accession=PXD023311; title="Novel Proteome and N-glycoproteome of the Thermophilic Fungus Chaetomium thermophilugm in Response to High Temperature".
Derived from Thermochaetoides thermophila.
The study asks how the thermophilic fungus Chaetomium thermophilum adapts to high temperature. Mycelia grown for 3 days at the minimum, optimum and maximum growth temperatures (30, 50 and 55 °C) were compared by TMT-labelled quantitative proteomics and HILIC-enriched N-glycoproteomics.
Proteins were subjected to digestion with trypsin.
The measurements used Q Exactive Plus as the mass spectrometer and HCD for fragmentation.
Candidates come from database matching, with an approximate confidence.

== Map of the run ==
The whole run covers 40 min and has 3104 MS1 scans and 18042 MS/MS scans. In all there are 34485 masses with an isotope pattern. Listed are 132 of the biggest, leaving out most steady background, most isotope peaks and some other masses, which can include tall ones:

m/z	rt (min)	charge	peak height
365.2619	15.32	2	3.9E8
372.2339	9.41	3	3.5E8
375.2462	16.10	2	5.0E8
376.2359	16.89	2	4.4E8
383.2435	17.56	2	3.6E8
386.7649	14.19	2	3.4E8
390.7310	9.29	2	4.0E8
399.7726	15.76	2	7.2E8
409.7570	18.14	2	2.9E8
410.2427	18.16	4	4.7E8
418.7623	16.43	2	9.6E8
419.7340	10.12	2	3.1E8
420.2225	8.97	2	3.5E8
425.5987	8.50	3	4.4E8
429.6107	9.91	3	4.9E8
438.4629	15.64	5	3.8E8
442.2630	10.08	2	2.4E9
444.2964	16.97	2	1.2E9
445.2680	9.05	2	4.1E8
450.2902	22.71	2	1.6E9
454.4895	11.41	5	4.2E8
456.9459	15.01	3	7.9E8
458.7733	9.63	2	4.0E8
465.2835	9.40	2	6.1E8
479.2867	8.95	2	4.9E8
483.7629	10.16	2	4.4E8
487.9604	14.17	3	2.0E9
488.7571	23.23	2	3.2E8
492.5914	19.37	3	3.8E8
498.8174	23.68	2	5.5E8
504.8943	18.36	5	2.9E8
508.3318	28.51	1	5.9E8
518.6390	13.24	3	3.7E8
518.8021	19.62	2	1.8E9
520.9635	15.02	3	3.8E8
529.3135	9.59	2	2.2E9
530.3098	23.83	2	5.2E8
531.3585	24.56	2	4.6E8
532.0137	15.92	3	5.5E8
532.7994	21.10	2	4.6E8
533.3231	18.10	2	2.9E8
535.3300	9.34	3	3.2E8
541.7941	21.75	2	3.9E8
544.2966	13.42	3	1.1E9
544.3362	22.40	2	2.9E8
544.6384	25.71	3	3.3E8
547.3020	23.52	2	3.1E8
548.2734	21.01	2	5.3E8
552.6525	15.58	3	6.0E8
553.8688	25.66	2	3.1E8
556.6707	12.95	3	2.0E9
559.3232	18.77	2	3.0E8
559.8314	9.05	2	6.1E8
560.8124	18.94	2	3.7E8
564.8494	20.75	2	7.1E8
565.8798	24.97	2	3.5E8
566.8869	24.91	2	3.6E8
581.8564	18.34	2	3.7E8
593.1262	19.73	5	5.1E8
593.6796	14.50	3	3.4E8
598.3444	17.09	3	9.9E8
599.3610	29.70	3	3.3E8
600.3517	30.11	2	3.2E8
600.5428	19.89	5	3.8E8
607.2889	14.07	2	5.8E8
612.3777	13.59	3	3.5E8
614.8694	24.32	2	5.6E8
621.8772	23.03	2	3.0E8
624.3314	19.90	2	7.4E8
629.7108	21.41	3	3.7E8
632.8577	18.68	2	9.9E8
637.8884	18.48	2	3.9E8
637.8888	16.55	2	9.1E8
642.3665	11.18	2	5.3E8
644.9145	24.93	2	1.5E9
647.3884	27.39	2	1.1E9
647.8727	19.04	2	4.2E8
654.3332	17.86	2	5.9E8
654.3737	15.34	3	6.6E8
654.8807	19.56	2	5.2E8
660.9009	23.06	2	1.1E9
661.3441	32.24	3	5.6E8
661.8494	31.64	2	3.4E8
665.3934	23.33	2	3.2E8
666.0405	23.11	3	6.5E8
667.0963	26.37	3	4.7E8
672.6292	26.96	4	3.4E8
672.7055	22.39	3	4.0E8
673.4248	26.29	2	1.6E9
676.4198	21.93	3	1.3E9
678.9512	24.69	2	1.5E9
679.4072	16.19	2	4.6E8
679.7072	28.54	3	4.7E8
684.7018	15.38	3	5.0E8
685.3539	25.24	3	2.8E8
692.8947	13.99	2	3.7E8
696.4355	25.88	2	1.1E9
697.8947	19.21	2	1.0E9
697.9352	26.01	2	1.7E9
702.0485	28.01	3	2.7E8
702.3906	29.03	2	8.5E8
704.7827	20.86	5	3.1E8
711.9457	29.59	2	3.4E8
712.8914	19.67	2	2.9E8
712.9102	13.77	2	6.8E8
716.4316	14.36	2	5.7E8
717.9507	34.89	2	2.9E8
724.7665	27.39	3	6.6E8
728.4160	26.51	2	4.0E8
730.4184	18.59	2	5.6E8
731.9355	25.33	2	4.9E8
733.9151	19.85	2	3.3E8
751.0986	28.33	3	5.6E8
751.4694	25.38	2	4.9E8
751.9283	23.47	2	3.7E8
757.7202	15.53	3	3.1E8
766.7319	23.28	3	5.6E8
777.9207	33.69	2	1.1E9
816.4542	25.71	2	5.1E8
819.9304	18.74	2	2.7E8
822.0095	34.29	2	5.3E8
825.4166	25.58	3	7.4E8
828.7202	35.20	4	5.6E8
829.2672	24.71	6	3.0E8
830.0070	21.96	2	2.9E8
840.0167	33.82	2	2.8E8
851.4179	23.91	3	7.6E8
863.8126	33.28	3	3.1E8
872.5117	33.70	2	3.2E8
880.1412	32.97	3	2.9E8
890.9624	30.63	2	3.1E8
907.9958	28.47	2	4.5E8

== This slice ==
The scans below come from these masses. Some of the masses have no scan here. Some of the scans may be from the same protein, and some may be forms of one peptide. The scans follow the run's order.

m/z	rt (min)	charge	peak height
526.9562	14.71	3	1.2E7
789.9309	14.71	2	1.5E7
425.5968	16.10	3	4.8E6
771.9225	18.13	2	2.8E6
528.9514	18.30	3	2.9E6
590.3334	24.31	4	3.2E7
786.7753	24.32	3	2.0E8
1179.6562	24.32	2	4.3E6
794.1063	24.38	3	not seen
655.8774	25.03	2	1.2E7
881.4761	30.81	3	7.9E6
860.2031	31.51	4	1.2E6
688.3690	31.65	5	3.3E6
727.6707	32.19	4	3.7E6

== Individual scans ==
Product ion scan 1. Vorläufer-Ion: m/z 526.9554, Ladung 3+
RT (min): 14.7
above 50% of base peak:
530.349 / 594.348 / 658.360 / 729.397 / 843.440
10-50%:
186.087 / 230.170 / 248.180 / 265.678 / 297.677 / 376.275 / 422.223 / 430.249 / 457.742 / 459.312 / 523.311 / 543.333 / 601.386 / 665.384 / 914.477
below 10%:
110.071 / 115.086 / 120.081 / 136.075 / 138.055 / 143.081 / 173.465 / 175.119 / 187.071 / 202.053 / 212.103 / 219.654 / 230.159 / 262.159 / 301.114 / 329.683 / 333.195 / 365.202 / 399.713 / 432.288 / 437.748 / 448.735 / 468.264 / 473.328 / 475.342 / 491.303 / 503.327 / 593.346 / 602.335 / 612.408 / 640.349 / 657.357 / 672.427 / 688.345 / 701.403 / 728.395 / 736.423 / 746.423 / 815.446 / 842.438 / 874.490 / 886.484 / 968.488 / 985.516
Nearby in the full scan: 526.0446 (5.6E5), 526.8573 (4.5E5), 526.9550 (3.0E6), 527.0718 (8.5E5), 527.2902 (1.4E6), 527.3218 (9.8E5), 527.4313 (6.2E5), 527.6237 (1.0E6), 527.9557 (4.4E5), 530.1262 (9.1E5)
Assignments: b4 at 658.360, b5 at 729.397, b6 at 843.440, y3 at 594.348, y3-CH4SO at 530.349, y1 at 376.275, y2 at 523.311, y2-CH4SO at 459.312, y4-CH4SO at 601.386, y4 at 665.384, b7 at 914.477, b3 at 543.333, cleaved tag at 230.170, b2 at 430.249, internal AN at 186.087, y3++ at 297.677, y3-CH4SO++ at 265.678, y2++ at 262.159, y2-CH4SO++ at 230.159, a6 at 815.446, b8 at 985.516, y5 at 736.423, y4++ at 333.195, internal AA at 143.081, b8-NH3 at 968.488, internal AA-CO at 115.086, y5-CH4SO at 672.427, a5 at 701.403, b4-H2O at 640.349, a7 at 886.484, internal DAN at 301.114, internal DA at 187.071
Proposed sequence: [TMT6plex]-AELDANAAAM[Oxidation]K[TMT6plex]
Confidence in the match: 0.99
From: 5-methyltetrahydropteroyltriglutamate--homocysteine S-methyltransferase (CTHT_0023250, G0S4R4, Chaetomium thermophilum)

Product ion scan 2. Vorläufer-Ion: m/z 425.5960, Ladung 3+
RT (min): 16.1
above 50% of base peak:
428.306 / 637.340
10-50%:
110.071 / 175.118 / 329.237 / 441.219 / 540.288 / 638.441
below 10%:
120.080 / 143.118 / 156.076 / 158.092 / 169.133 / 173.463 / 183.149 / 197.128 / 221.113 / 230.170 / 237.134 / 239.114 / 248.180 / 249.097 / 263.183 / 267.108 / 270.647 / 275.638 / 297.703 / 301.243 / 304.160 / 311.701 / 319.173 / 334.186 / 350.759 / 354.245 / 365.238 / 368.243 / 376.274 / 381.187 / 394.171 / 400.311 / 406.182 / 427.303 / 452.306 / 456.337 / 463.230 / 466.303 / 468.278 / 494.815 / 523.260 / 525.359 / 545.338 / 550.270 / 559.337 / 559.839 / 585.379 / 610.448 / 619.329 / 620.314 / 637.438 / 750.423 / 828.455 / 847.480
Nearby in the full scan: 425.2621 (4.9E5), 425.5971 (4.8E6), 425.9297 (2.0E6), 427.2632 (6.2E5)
Assignments: b2 at 428.306, y5 at 637.340, y3 at 441.219, b1 at 329.237, b4 at 638.441, y4 at 540.288, imm H at 110.071, y1 at 175.118, cleaved tag at 230.170, internal VP-CO at 169.133, a2 at 400.311, a4 at 610.448, y5++ at 319.173, y5-NH3 at 620.314, internal HE at 267.108, a1 at 301.243, y3++ at 221.113, b3 at 525.359, y2 at 304.160, internal PVH at 334.186, internal VH at 237.134, internal VP at 197.128, y6 at 750.423, internal HE-H2O at 249.097, y5-H2O at 619.329, y4++ at 270.647, y4-NH3 at 523.260, y1-NH3 at 158.092, internal PVHE at 463.230, internal HE-CO at 239.114, y7 at 847.480
Proposed sequence: [TMT6plex]-VVPLPVHER
Confidence in the match: 0.99
From: Uncharacterized protein (CTHT_0058290, G0SCS8, Chaetomium thermophilum)

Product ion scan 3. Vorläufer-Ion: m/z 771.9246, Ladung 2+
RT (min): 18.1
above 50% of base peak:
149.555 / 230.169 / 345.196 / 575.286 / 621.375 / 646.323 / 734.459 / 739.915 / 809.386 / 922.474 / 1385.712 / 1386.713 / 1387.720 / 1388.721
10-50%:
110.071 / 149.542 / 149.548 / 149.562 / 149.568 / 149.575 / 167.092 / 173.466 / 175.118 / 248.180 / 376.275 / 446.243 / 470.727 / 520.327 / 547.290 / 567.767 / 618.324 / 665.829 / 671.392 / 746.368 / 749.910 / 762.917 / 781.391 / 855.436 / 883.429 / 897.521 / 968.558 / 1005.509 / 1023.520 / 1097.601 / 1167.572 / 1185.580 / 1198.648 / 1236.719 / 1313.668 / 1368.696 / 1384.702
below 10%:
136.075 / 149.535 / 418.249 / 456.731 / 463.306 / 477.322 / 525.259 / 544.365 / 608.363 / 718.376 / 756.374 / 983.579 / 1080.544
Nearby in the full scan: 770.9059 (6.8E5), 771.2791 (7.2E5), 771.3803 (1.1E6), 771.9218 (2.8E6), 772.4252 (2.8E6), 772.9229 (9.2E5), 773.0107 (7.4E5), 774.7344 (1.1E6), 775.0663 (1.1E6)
Assignments: cleaved tag at 230.169, y4 at 621.375, b5 at 809.386, b4 at 646.323, b3 at 575.286, b6 at 922.474, y5 at 734.459, b1 at 345.196, y3 at 520.327, y6 at 897.521, y7 at 968.558, precursor-H2O++ at 762.917, y1 at 376.275, y9 at 1198.648, b7 at 1023.520, a5 at 781.391, b2 at 446.243, y8 at 1097.601, a4 at 618.324, a3 at 547.290, b9 at 1167.572, b7-H2O at 1005.509, b8 at 1080.544, a2 at 418.249, imm Y at 136.075, y2 at 463.306
Proposed sequence: [TMT6plex]-DTEAYLTGSK[TMT6plex]
Confidence in the match: 0.99
From: Uncharacterized protein (CTHT_0058290, G0SCS8, Chaetomium thermophilum)

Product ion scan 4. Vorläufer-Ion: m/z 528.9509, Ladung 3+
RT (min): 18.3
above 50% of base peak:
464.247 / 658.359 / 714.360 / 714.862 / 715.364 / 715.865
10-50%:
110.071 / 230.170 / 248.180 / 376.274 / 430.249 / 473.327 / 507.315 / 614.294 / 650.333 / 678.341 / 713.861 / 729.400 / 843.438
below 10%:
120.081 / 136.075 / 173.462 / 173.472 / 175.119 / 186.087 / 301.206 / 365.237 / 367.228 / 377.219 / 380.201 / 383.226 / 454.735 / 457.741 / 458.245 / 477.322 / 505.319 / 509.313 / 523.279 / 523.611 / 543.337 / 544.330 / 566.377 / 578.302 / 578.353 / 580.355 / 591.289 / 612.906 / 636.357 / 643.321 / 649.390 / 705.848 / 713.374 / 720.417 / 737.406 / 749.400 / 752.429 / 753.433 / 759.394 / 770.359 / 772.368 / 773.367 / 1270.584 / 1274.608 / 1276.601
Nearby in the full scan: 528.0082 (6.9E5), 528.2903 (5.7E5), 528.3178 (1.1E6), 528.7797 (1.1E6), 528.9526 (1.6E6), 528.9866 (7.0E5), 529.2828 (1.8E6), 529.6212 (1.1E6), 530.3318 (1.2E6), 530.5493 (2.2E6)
Assignments: no ion series assigned
Proposed sequence: unidentified

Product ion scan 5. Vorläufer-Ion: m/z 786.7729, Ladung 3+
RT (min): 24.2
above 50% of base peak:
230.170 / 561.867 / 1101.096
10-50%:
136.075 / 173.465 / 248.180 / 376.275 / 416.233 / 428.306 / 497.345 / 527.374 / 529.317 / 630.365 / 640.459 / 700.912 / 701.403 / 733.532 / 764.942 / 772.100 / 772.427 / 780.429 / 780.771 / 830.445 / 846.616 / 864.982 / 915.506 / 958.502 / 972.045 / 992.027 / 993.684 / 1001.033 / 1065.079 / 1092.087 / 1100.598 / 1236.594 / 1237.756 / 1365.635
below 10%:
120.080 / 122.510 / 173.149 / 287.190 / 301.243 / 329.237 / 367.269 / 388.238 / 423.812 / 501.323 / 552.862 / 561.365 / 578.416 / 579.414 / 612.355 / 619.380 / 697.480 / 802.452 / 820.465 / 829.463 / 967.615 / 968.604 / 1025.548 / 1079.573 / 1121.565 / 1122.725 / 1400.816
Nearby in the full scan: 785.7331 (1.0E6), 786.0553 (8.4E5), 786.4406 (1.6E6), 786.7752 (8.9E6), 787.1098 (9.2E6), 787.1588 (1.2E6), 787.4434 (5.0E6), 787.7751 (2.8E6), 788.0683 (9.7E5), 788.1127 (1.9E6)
Assignments: y5++ at 561.867, cleaved tag at 230.170, b6 at 830.445, b9 at 1236.594, precursor-H2O+++ at 780.771, y1 at 376.275, b5 at 701.403, b2 at 416.233, y2 at 733.532, y4++ at 497.345, b4 at 630.365, b7 at 958.502, y11++ at 915.506, b3 at 529.317, b13++ at 992.027, y3 at 846.616, y10++ at 864.982, y12++ at 972.045, y7++ at 700.912, y8++ at 764.942, y6 at 1237.756, y4 at 993.684, imm Y at 136.075, b10 at 1365.635, y6++ at 619.380, y9++ at 829.463, y5 at 1122.725, y5-H2O++ at 552.862, a3 at 501.323, y2++ at 367.269, y7 at 1400.816, b8 at 1121.565, imm F at 120.080, y3++ at 423.812, a2 at 388.238, a6 at 802.452, b1 at 287.190, b4-H2O at 612.355
Proposed sequence: [TMT6plex]-GEITAEQYDEFIK[TMT6plex]K[TMT6plex]
Confidence in the match: 0.99
From: 5-methyltetrahydropteroyltriglutamate--homocysteine S-methyltransferase (CTHT_0023250, G0S4R4, Chaetomium thermophilum)

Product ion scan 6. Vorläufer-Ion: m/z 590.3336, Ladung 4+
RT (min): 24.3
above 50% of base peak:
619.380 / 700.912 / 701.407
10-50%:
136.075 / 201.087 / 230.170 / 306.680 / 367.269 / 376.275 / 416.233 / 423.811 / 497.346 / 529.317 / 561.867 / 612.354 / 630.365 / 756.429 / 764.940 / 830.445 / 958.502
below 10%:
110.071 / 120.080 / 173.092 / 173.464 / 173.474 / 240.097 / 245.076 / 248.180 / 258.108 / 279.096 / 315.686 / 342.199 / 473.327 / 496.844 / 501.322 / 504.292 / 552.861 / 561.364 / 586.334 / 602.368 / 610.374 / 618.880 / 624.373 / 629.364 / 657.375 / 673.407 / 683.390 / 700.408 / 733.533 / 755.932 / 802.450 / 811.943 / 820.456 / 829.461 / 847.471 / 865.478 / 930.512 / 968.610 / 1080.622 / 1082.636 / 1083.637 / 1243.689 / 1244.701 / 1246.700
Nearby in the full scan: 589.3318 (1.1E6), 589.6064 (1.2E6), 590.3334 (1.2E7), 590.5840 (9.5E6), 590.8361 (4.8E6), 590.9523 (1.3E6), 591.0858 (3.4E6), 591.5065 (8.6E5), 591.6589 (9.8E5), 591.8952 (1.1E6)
The same neutral mass as scan 5, in a different charge state and at about the same time. Shared peaks include that scan's y2++, y3++, y4++, y5++, y6++, y7++, y8++ and y9++.
Assignments: b5 at 701.407, y6++ at 619.380, y7++ at 700.912, b4 at 630.365, y5++ at 561.867, b6 at 830.445, y4++ at 497.346, b4-H2O at 612.354, b3 at 529.317, y8-NH3++ at 756.429, imm Y at 136.075, b7 at 958.502, y3++ at 423.811, y8++ at 764.940, b2 at 416.233, y2++ at 367.269, y1 at 376.275, cleaved tag at 230.170, internal AE at 201.087, y8-H2O++ at 755.932, internal EQ-H2O at 240.097, y5-H2O++ at 552.861, y9++ at 829.461, a5 at 673.407, b5-H2O at 683.390, y9-H2O++ at 820.456, a3 at 501.322, a6 at 802.450, internal TA at 173.092, internal DE at 245.076, y2 at 733.533, internal EQ at 258.108, a7 at 930.512, internal YD at 279.096, a4 at 602.368, y6-H2O++ at 610.374, imm F at 120.080
Proposed sequence: [TMT6plex]-GEITAEQYDEFIK[TMT6plex]K[TMT6plex]
Confidence in the match: 0.99
From: 5-methyltetrahydropteroyltriglutamate--homocysteine S-methyltransferase (CTHT_0023250, G0S4R4, Chaetomium thermophilum)

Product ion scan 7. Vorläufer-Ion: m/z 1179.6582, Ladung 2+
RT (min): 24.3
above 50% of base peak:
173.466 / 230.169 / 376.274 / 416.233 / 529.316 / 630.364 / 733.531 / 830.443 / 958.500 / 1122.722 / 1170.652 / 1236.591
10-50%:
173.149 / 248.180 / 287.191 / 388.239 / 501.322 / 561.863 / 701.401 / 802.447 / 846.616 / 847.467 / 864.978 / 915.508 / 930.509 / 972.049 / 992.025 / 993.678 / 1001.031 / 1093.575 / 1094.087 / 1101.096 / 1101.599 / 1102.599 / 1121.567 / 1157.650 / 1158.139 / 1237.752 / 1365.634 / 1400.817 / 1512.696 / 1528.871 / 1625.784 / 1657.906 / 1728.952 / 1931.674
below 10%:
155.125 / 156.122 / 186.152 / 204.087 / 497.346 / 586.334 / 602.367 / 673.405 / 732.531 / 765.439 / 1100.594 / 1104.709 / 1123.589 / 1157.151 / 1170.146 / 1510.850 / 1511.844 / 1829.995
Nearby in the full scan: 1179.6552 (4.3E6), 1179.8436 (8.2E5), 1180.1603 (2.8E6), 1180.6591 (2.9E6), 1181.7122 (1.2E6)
Same neutral mass as scan 6, at another charge and at about the same time. Recurring here: that scan's b2, b3, b4, b5, b6, b7, y1 and y2.
Assignments: b2 at 416.233, cleaved tag at 230.169, b9 at 1236.591, y5 at 1122.722, y2 at 733.531, b6 at 830.443, b4 at 630.364, precursor-H2O++ at 1170.652, y1 at 376.274, b7 at 958.500, b3 at 529.316, b5 at 701.401, y4 at 993.678, y6 at 1237.752, y7 at 1400.817, b13++ at 992.025, y3 at 846.616, b10 at 1365.634, b8 at 1121.567, a2 at 388.239, b11 at 1512.696, a3 at 501.322, y8 at 1528.871, a6 at 802.447, y9 at 1657.906, y10 at 1728.952, b12 at 1625.784, y12++ at 972.049, a8 at 1093.575, y11++ at 915.508, a7 at 930.509, b1 at 287.191, y10++ at 864.978, y11 at 1829.995, y5-H2O at 1104.709, y8-NH3 at 1511.844, y8-H2O at 1510.850, a5 at 673.405, a4 at 602.367
Proposed sequence: [TMT6plex]-GEITAEQYDEFIK[TMT6plex]K[TMT6plex]
Confidence in the match: 0.99
From: 5-methyltetrahydropteroyltriglutamate--homocysteine S-methyltransferase (CTHT_0023250, G0S4R4, Chaetomium thermophilum)

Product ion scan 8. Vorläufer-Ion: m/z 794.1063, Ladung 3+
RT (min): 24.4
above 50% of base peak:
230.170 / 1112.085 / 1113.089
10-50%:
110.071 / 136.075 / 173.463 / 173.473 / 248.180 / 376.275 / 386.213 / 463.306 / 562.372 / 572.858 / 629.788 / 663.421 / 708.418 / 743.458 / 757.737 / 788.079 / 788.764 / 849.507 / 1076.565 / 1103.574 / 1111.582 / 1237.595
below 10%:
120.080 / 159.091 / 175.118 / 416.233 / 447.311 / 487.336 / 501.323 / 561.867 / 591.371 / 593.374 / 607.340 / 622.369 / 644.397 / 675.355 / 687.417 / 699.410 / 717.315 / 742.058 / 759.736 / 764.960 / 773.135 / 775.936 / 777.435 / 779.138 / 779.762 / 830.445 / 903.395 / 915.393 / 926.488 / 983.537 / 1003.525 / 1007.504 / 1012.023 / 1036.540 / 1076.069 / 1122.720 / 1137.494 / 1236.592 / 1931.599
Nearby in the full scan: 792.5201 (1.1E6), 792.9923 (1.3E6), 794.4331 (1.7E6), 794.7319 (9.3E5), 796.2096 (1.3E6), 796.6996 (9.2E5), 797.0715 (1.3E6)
Assignments: cleaved tag at 230.170, y1 at 376.275, imm Y at 136.075, y5++ 13C at 562.372, y5++ at 561.867, b6 at 830.445, imm F at 120.080, y8++ at 775.936, y11++ at 926.488, a3 at 501.323, y5 at 1122.720, b2 at 416.233
Proposed sequence: [TMT6plex]-GEITAEQYDEFIK[TMT6plex]K[TMT6plex] with a sodium ion in place of a proton (+21.982 Da); the site is not settled
Confidence in the match: 0.40
From: 5-methyltetrahydropteroyltriglutamate--homocysteine S-methyltransferase (CTHT_0023250, G0S4R4, Chaetomium thermophilum), if the peptide is right

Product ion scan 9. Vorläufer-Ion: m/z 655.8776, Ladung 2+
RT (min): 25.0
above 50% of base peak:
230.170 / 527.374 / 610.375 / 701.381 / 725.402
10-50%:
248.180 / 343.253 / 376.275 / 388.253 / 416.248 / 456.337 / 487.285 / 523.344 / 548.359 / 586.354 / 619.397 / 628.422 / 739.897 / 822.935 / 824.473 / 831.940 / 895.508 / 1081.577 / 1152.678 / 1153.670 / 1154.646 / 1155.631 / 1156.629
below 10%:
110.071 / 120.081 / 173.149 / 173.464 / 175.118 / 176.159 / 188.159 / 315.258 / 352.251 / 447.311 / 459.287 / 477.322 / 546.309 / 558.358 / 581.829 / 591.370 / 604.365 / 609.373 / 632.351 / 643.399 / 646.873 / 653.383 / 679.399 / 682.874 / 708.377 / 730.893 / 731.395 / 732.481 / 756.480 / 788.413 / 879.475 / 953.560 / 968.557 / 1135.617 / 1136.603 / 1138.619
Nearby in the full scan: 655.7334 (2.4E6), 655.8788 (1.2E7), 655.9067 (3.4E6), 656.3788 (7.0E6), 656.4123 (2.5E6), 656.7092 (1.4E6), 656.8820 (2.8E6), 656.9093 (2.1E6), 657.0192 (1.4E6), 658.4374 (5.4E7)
Assignments: y3 at 610.375, cleaved tag at 230.170, b4 at 701.381, y4 at 725.402, b2 at 487.285, y1 at 376.275, b1 at 416.248, b3 at 586.354, y6 at 895.508, y5 at 824.473, y2 at 523.344, a1 at 388.253, precursor-H2O++ at 646.873, imm F at 120.081, b5 at 788.413, y4-NH3 at 708.377, a3 at 558.358, a2 at 459.287
Proposed sequence: [TMT6plex]-WAVN[Deamidated]SFK[TMT6plex]
Confidence in the match: 0.99
From: 5-methyltetrahydropteroyltriglutamate--homocysteine S-methyltransferase (CTHT_0023250, G0S4R4, Chaetomium thermophilum)

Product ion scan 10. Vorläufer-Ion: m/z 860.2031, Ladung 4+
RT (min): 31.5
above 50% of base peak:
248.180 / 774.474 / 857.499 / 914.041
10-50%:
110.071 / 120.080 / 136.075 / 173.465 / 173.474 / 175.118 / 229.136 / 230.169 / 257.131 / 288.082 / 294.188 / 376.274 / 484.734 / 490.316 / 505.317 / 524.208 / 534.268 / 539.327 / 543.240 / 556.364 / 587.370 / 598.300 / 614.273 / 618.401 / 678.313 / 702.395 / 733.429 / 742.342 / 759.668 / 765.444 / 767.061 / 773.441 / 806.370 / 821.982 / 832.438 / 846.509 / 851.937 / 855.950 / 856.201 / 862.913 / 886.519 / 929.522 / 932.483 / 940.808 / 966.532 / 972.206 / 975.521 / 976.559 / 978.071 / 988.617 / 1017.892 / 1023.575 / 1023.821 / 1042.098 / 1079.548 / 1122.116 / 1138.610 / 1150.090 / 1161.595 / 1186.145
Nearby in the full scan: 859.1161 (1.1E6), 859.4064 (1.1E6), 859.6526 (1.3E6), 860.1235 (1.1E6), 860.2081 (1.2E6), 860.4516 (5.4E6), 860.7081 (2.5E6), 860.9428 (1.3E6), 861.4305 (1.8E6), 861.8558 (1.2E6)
Assignments: y13++ at 857.499, y14++ at 914.041, y15++ at 978.071, y1 at 376.274, y3 at 618.401, precursor-NH3++++ 13C at 856.201, imm H at 110.071, cleaved tag at 230.169, b11++ at 806.370, y17++ at 1122.116, precursor-NH3++++ at 855.950, y12++ at 821.982, y4 at 733.429, b10++ at 742.342, y2 at 505.317, y16++ at 1042.098, b8++ at 598.300, b12++ at 862.913, y11++ at 765.444, y5 at 846.509, b9++ at 678.313, b6++ at 484.734, b7++ at 534.268, y18++ at 1186.145, b22+++ at 940.808
Proposed sequence: [TMT6plex]-DDVH[Carbamidomethyl]QSVQC[Carbamidomethyl]QQLALALRDEVLDLEK[TMT6plex]
Confidence in the match: 0.50
Other contenders: [TMT6plex]-D[Carbamidomethyl]DVHQSVQC[Carbamidomethyl]QQLALALRDEVLDLEK[TMT6plex], probability 0.10; [TMT6plex]-DD[Carbamidomethyl]VHQSVQC[Carbamidomethyl]QQLALALRDEVLDLEK[TMT6plex], probability 0.10
Too few site-determining ions to place the modification firmly.
From: 5-methyltetrahydropteroyltriglutamate--homocysteine S-methyltransferase (CTHT_0023250, G0S4R4, Chaetomium thermophilum), if the peptide is right

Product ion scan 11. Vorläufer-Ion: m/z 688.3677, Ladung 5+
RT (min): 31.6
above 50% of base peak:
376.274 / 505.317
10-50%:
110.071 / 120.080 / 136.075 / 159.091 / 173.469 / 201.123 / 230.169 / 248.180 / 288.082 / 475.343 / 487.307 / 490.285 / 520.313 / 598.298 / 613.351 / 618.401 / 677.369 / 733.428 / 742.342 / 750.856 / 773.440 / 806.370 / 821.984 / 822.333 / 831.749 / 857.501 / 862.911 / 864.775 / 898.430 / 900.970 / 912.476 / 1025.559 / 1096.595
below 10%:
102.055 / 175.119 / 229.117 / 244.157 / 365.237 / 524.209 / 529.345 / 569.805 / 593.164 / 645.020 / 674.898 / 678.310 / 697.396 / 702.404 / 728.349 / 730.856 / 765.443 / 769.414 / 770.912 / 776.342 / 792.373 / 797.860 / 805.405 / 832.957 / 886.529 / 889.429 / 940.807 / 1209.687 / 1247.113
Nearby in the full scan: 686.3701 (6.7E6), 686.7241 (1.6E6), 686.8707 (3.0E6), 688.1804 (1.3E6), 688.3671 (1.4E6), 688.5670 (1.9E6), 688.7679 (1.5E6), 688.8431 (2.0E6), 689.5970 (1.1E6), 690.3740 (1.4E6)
Assignments: y1 at 376.274, y2 at 505.317, b11++ at 806.370, cleaved tag at 230.169, y4 at 733.428, b19+++ at 831.749, y3 at 618.401, b10++ at 742.342, imm H at 110.071, b8++ at 598.298, b12++ at 862.911, internal EV-CO at 201.123, y13++ at 857.501, y2-H2O at 487.307, b20+++ at 864.775, y12++ at 821.984, b13++ at 898.430, b13-H2O++ at 889.429, b22+++ at 940.807, y2-H2O++ at 244.157, b9++ at 678.310, b19++ at 1247.113, y11++ at 765.443, internal EV at 229.117, imm E at 102.055, b11-NH3++ at 797.860
Proposed sequence: [TMT6plex]-DDVH[Carbamidomethyl]QSVQC[Carbamidomethyl]QQLALALRDEVLDLEK[TMT6plex]
Confidence in the match: 0.50
Other contenders: [TMT6plex]-D[Carbamidomethyl]DVHQSVQC[Carbamidomethyl]QQLALALRDEVLDLEK[TMT6plex], probability 0.10; [TMT6plex]-DD[Carbamidomethyl]VHQSVQC[Carbamidomethyl]QQLALALRDEVLDLEK[TMT6plex], probability 0.10
Too few site-determining ions to place the modification firmly.
From: 5-methyltetrahydropteroyltriglutamate--homocysteine S-methyltransferase (CTHT_0023250, G0S4R4, Chaetomium thermophilum), if the peptide is right

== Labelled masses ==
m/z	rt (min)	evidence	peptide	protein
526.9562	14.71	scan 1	[TMT6plex]-AELDANAAAM[Oxidation]K[TMT6plex]	5-methyltetrahydropteroyltriglutamate--homocysteine S-methyltransferase (G0S4R4)
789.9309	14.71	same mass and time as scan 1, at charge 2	[TMT6plex]-AELDANAAAM[Oxidation]K[TMT6plex]	5-methyltetrahydropteroyltriglutamate--homocysteine S-methyltransferase (G0S4R4)
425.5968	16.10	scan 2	[TMT6plex]-VVPLPVHER	Uncharacterized protein (G0SCS8)
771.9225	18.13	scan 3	[TMT6plex]-DTEAYLTGSK[TMT6plex]	Uncharacterized protein (G0SCS8)
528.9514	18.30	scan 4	unlabelled	-
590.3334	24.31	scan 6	[TMT6plex]-GEITAEQYDEFIK[TMT6plex]K[TMT6plex]	5-methyltetrahydropteroyltriglutamate--homocysteine S-methyltransferase (G0S4R4)
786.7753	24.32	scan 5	[TMT6plex]-GEITAEQYDEFIK[TMT6plex]K[TMT6plex]	5-methyltetrahydropteroyltriglutamate--homocysteine S-methyltransferase (G0S4R4)
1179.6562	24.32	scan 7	[TMT6plex]-GEITAEQYDEFIK[TMT6plex]K[TMT6plex]	5-methyltetrahydropteroyltriglutamate--homocysteine S-methyltransferase (G0S4R4)
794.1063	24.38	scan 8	[TMT6plex]-GEITAEQYDEFIK[TMT6plex]K[TMT6plex] and a sodium ion in place of a proton (+21.982 Da), position not fixed by the fragments (only a guess)	5-methyltetrahydropteroyltriglutamate--homocysteine S-methyltransferase (G0S4R4), if the peptide is right
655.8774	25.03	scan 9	[TMT6plex]-WAVN[Deamidated]SFK[TMT6plex]	5-methyltetrahydropteroyltriglutamate--homocysteine S-methyltransferase (G0S4R4)
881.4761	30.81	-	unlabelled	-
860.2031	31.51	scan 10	[TMT6plex]-DDVH[Carbamidomethyl]QSVQC[Carbamidomethyl]QQLALALRDEVLDLEK[TMT6plex] (uncertain)	5-methyltetrahydropteroyltriglutamate--homocysteine S-methyltransferase (G0S4R4), if the peptide is right
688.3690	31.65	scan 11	[TMT6plex]-DDVH[Carbamidomethyl]QSVQC[Carbamidomethyl]QQLALALRDEVLDLEK[TMT6plex] (only a guess)	5-methyltetrahydropteroyltriglutamate--homocysteine S-methyltransferase (G0S4R4), if the peptide is right
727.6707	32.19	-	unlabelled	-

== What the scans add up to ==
- Scans 1, 5, 6, 7 and 9: 3 peptides of 5-methyltetrahydropteroyltriglutamate--homocysteine S-methyltransferase (CTHT_0023250, G0S4R4, Chaetomium thermophilum). These scans cover residues 379-389, 460-473 and 631-637 of its 769 residues. Scans 8, 10 and 11 may belong here too.
- Scans 2 and 3: 2 peptides of Uncharacterized protein (CTHT_0058290, G0SCS8, Chaetomium thermophilum). These scans cover residues 562-571 and 666-674 of its 960 residues.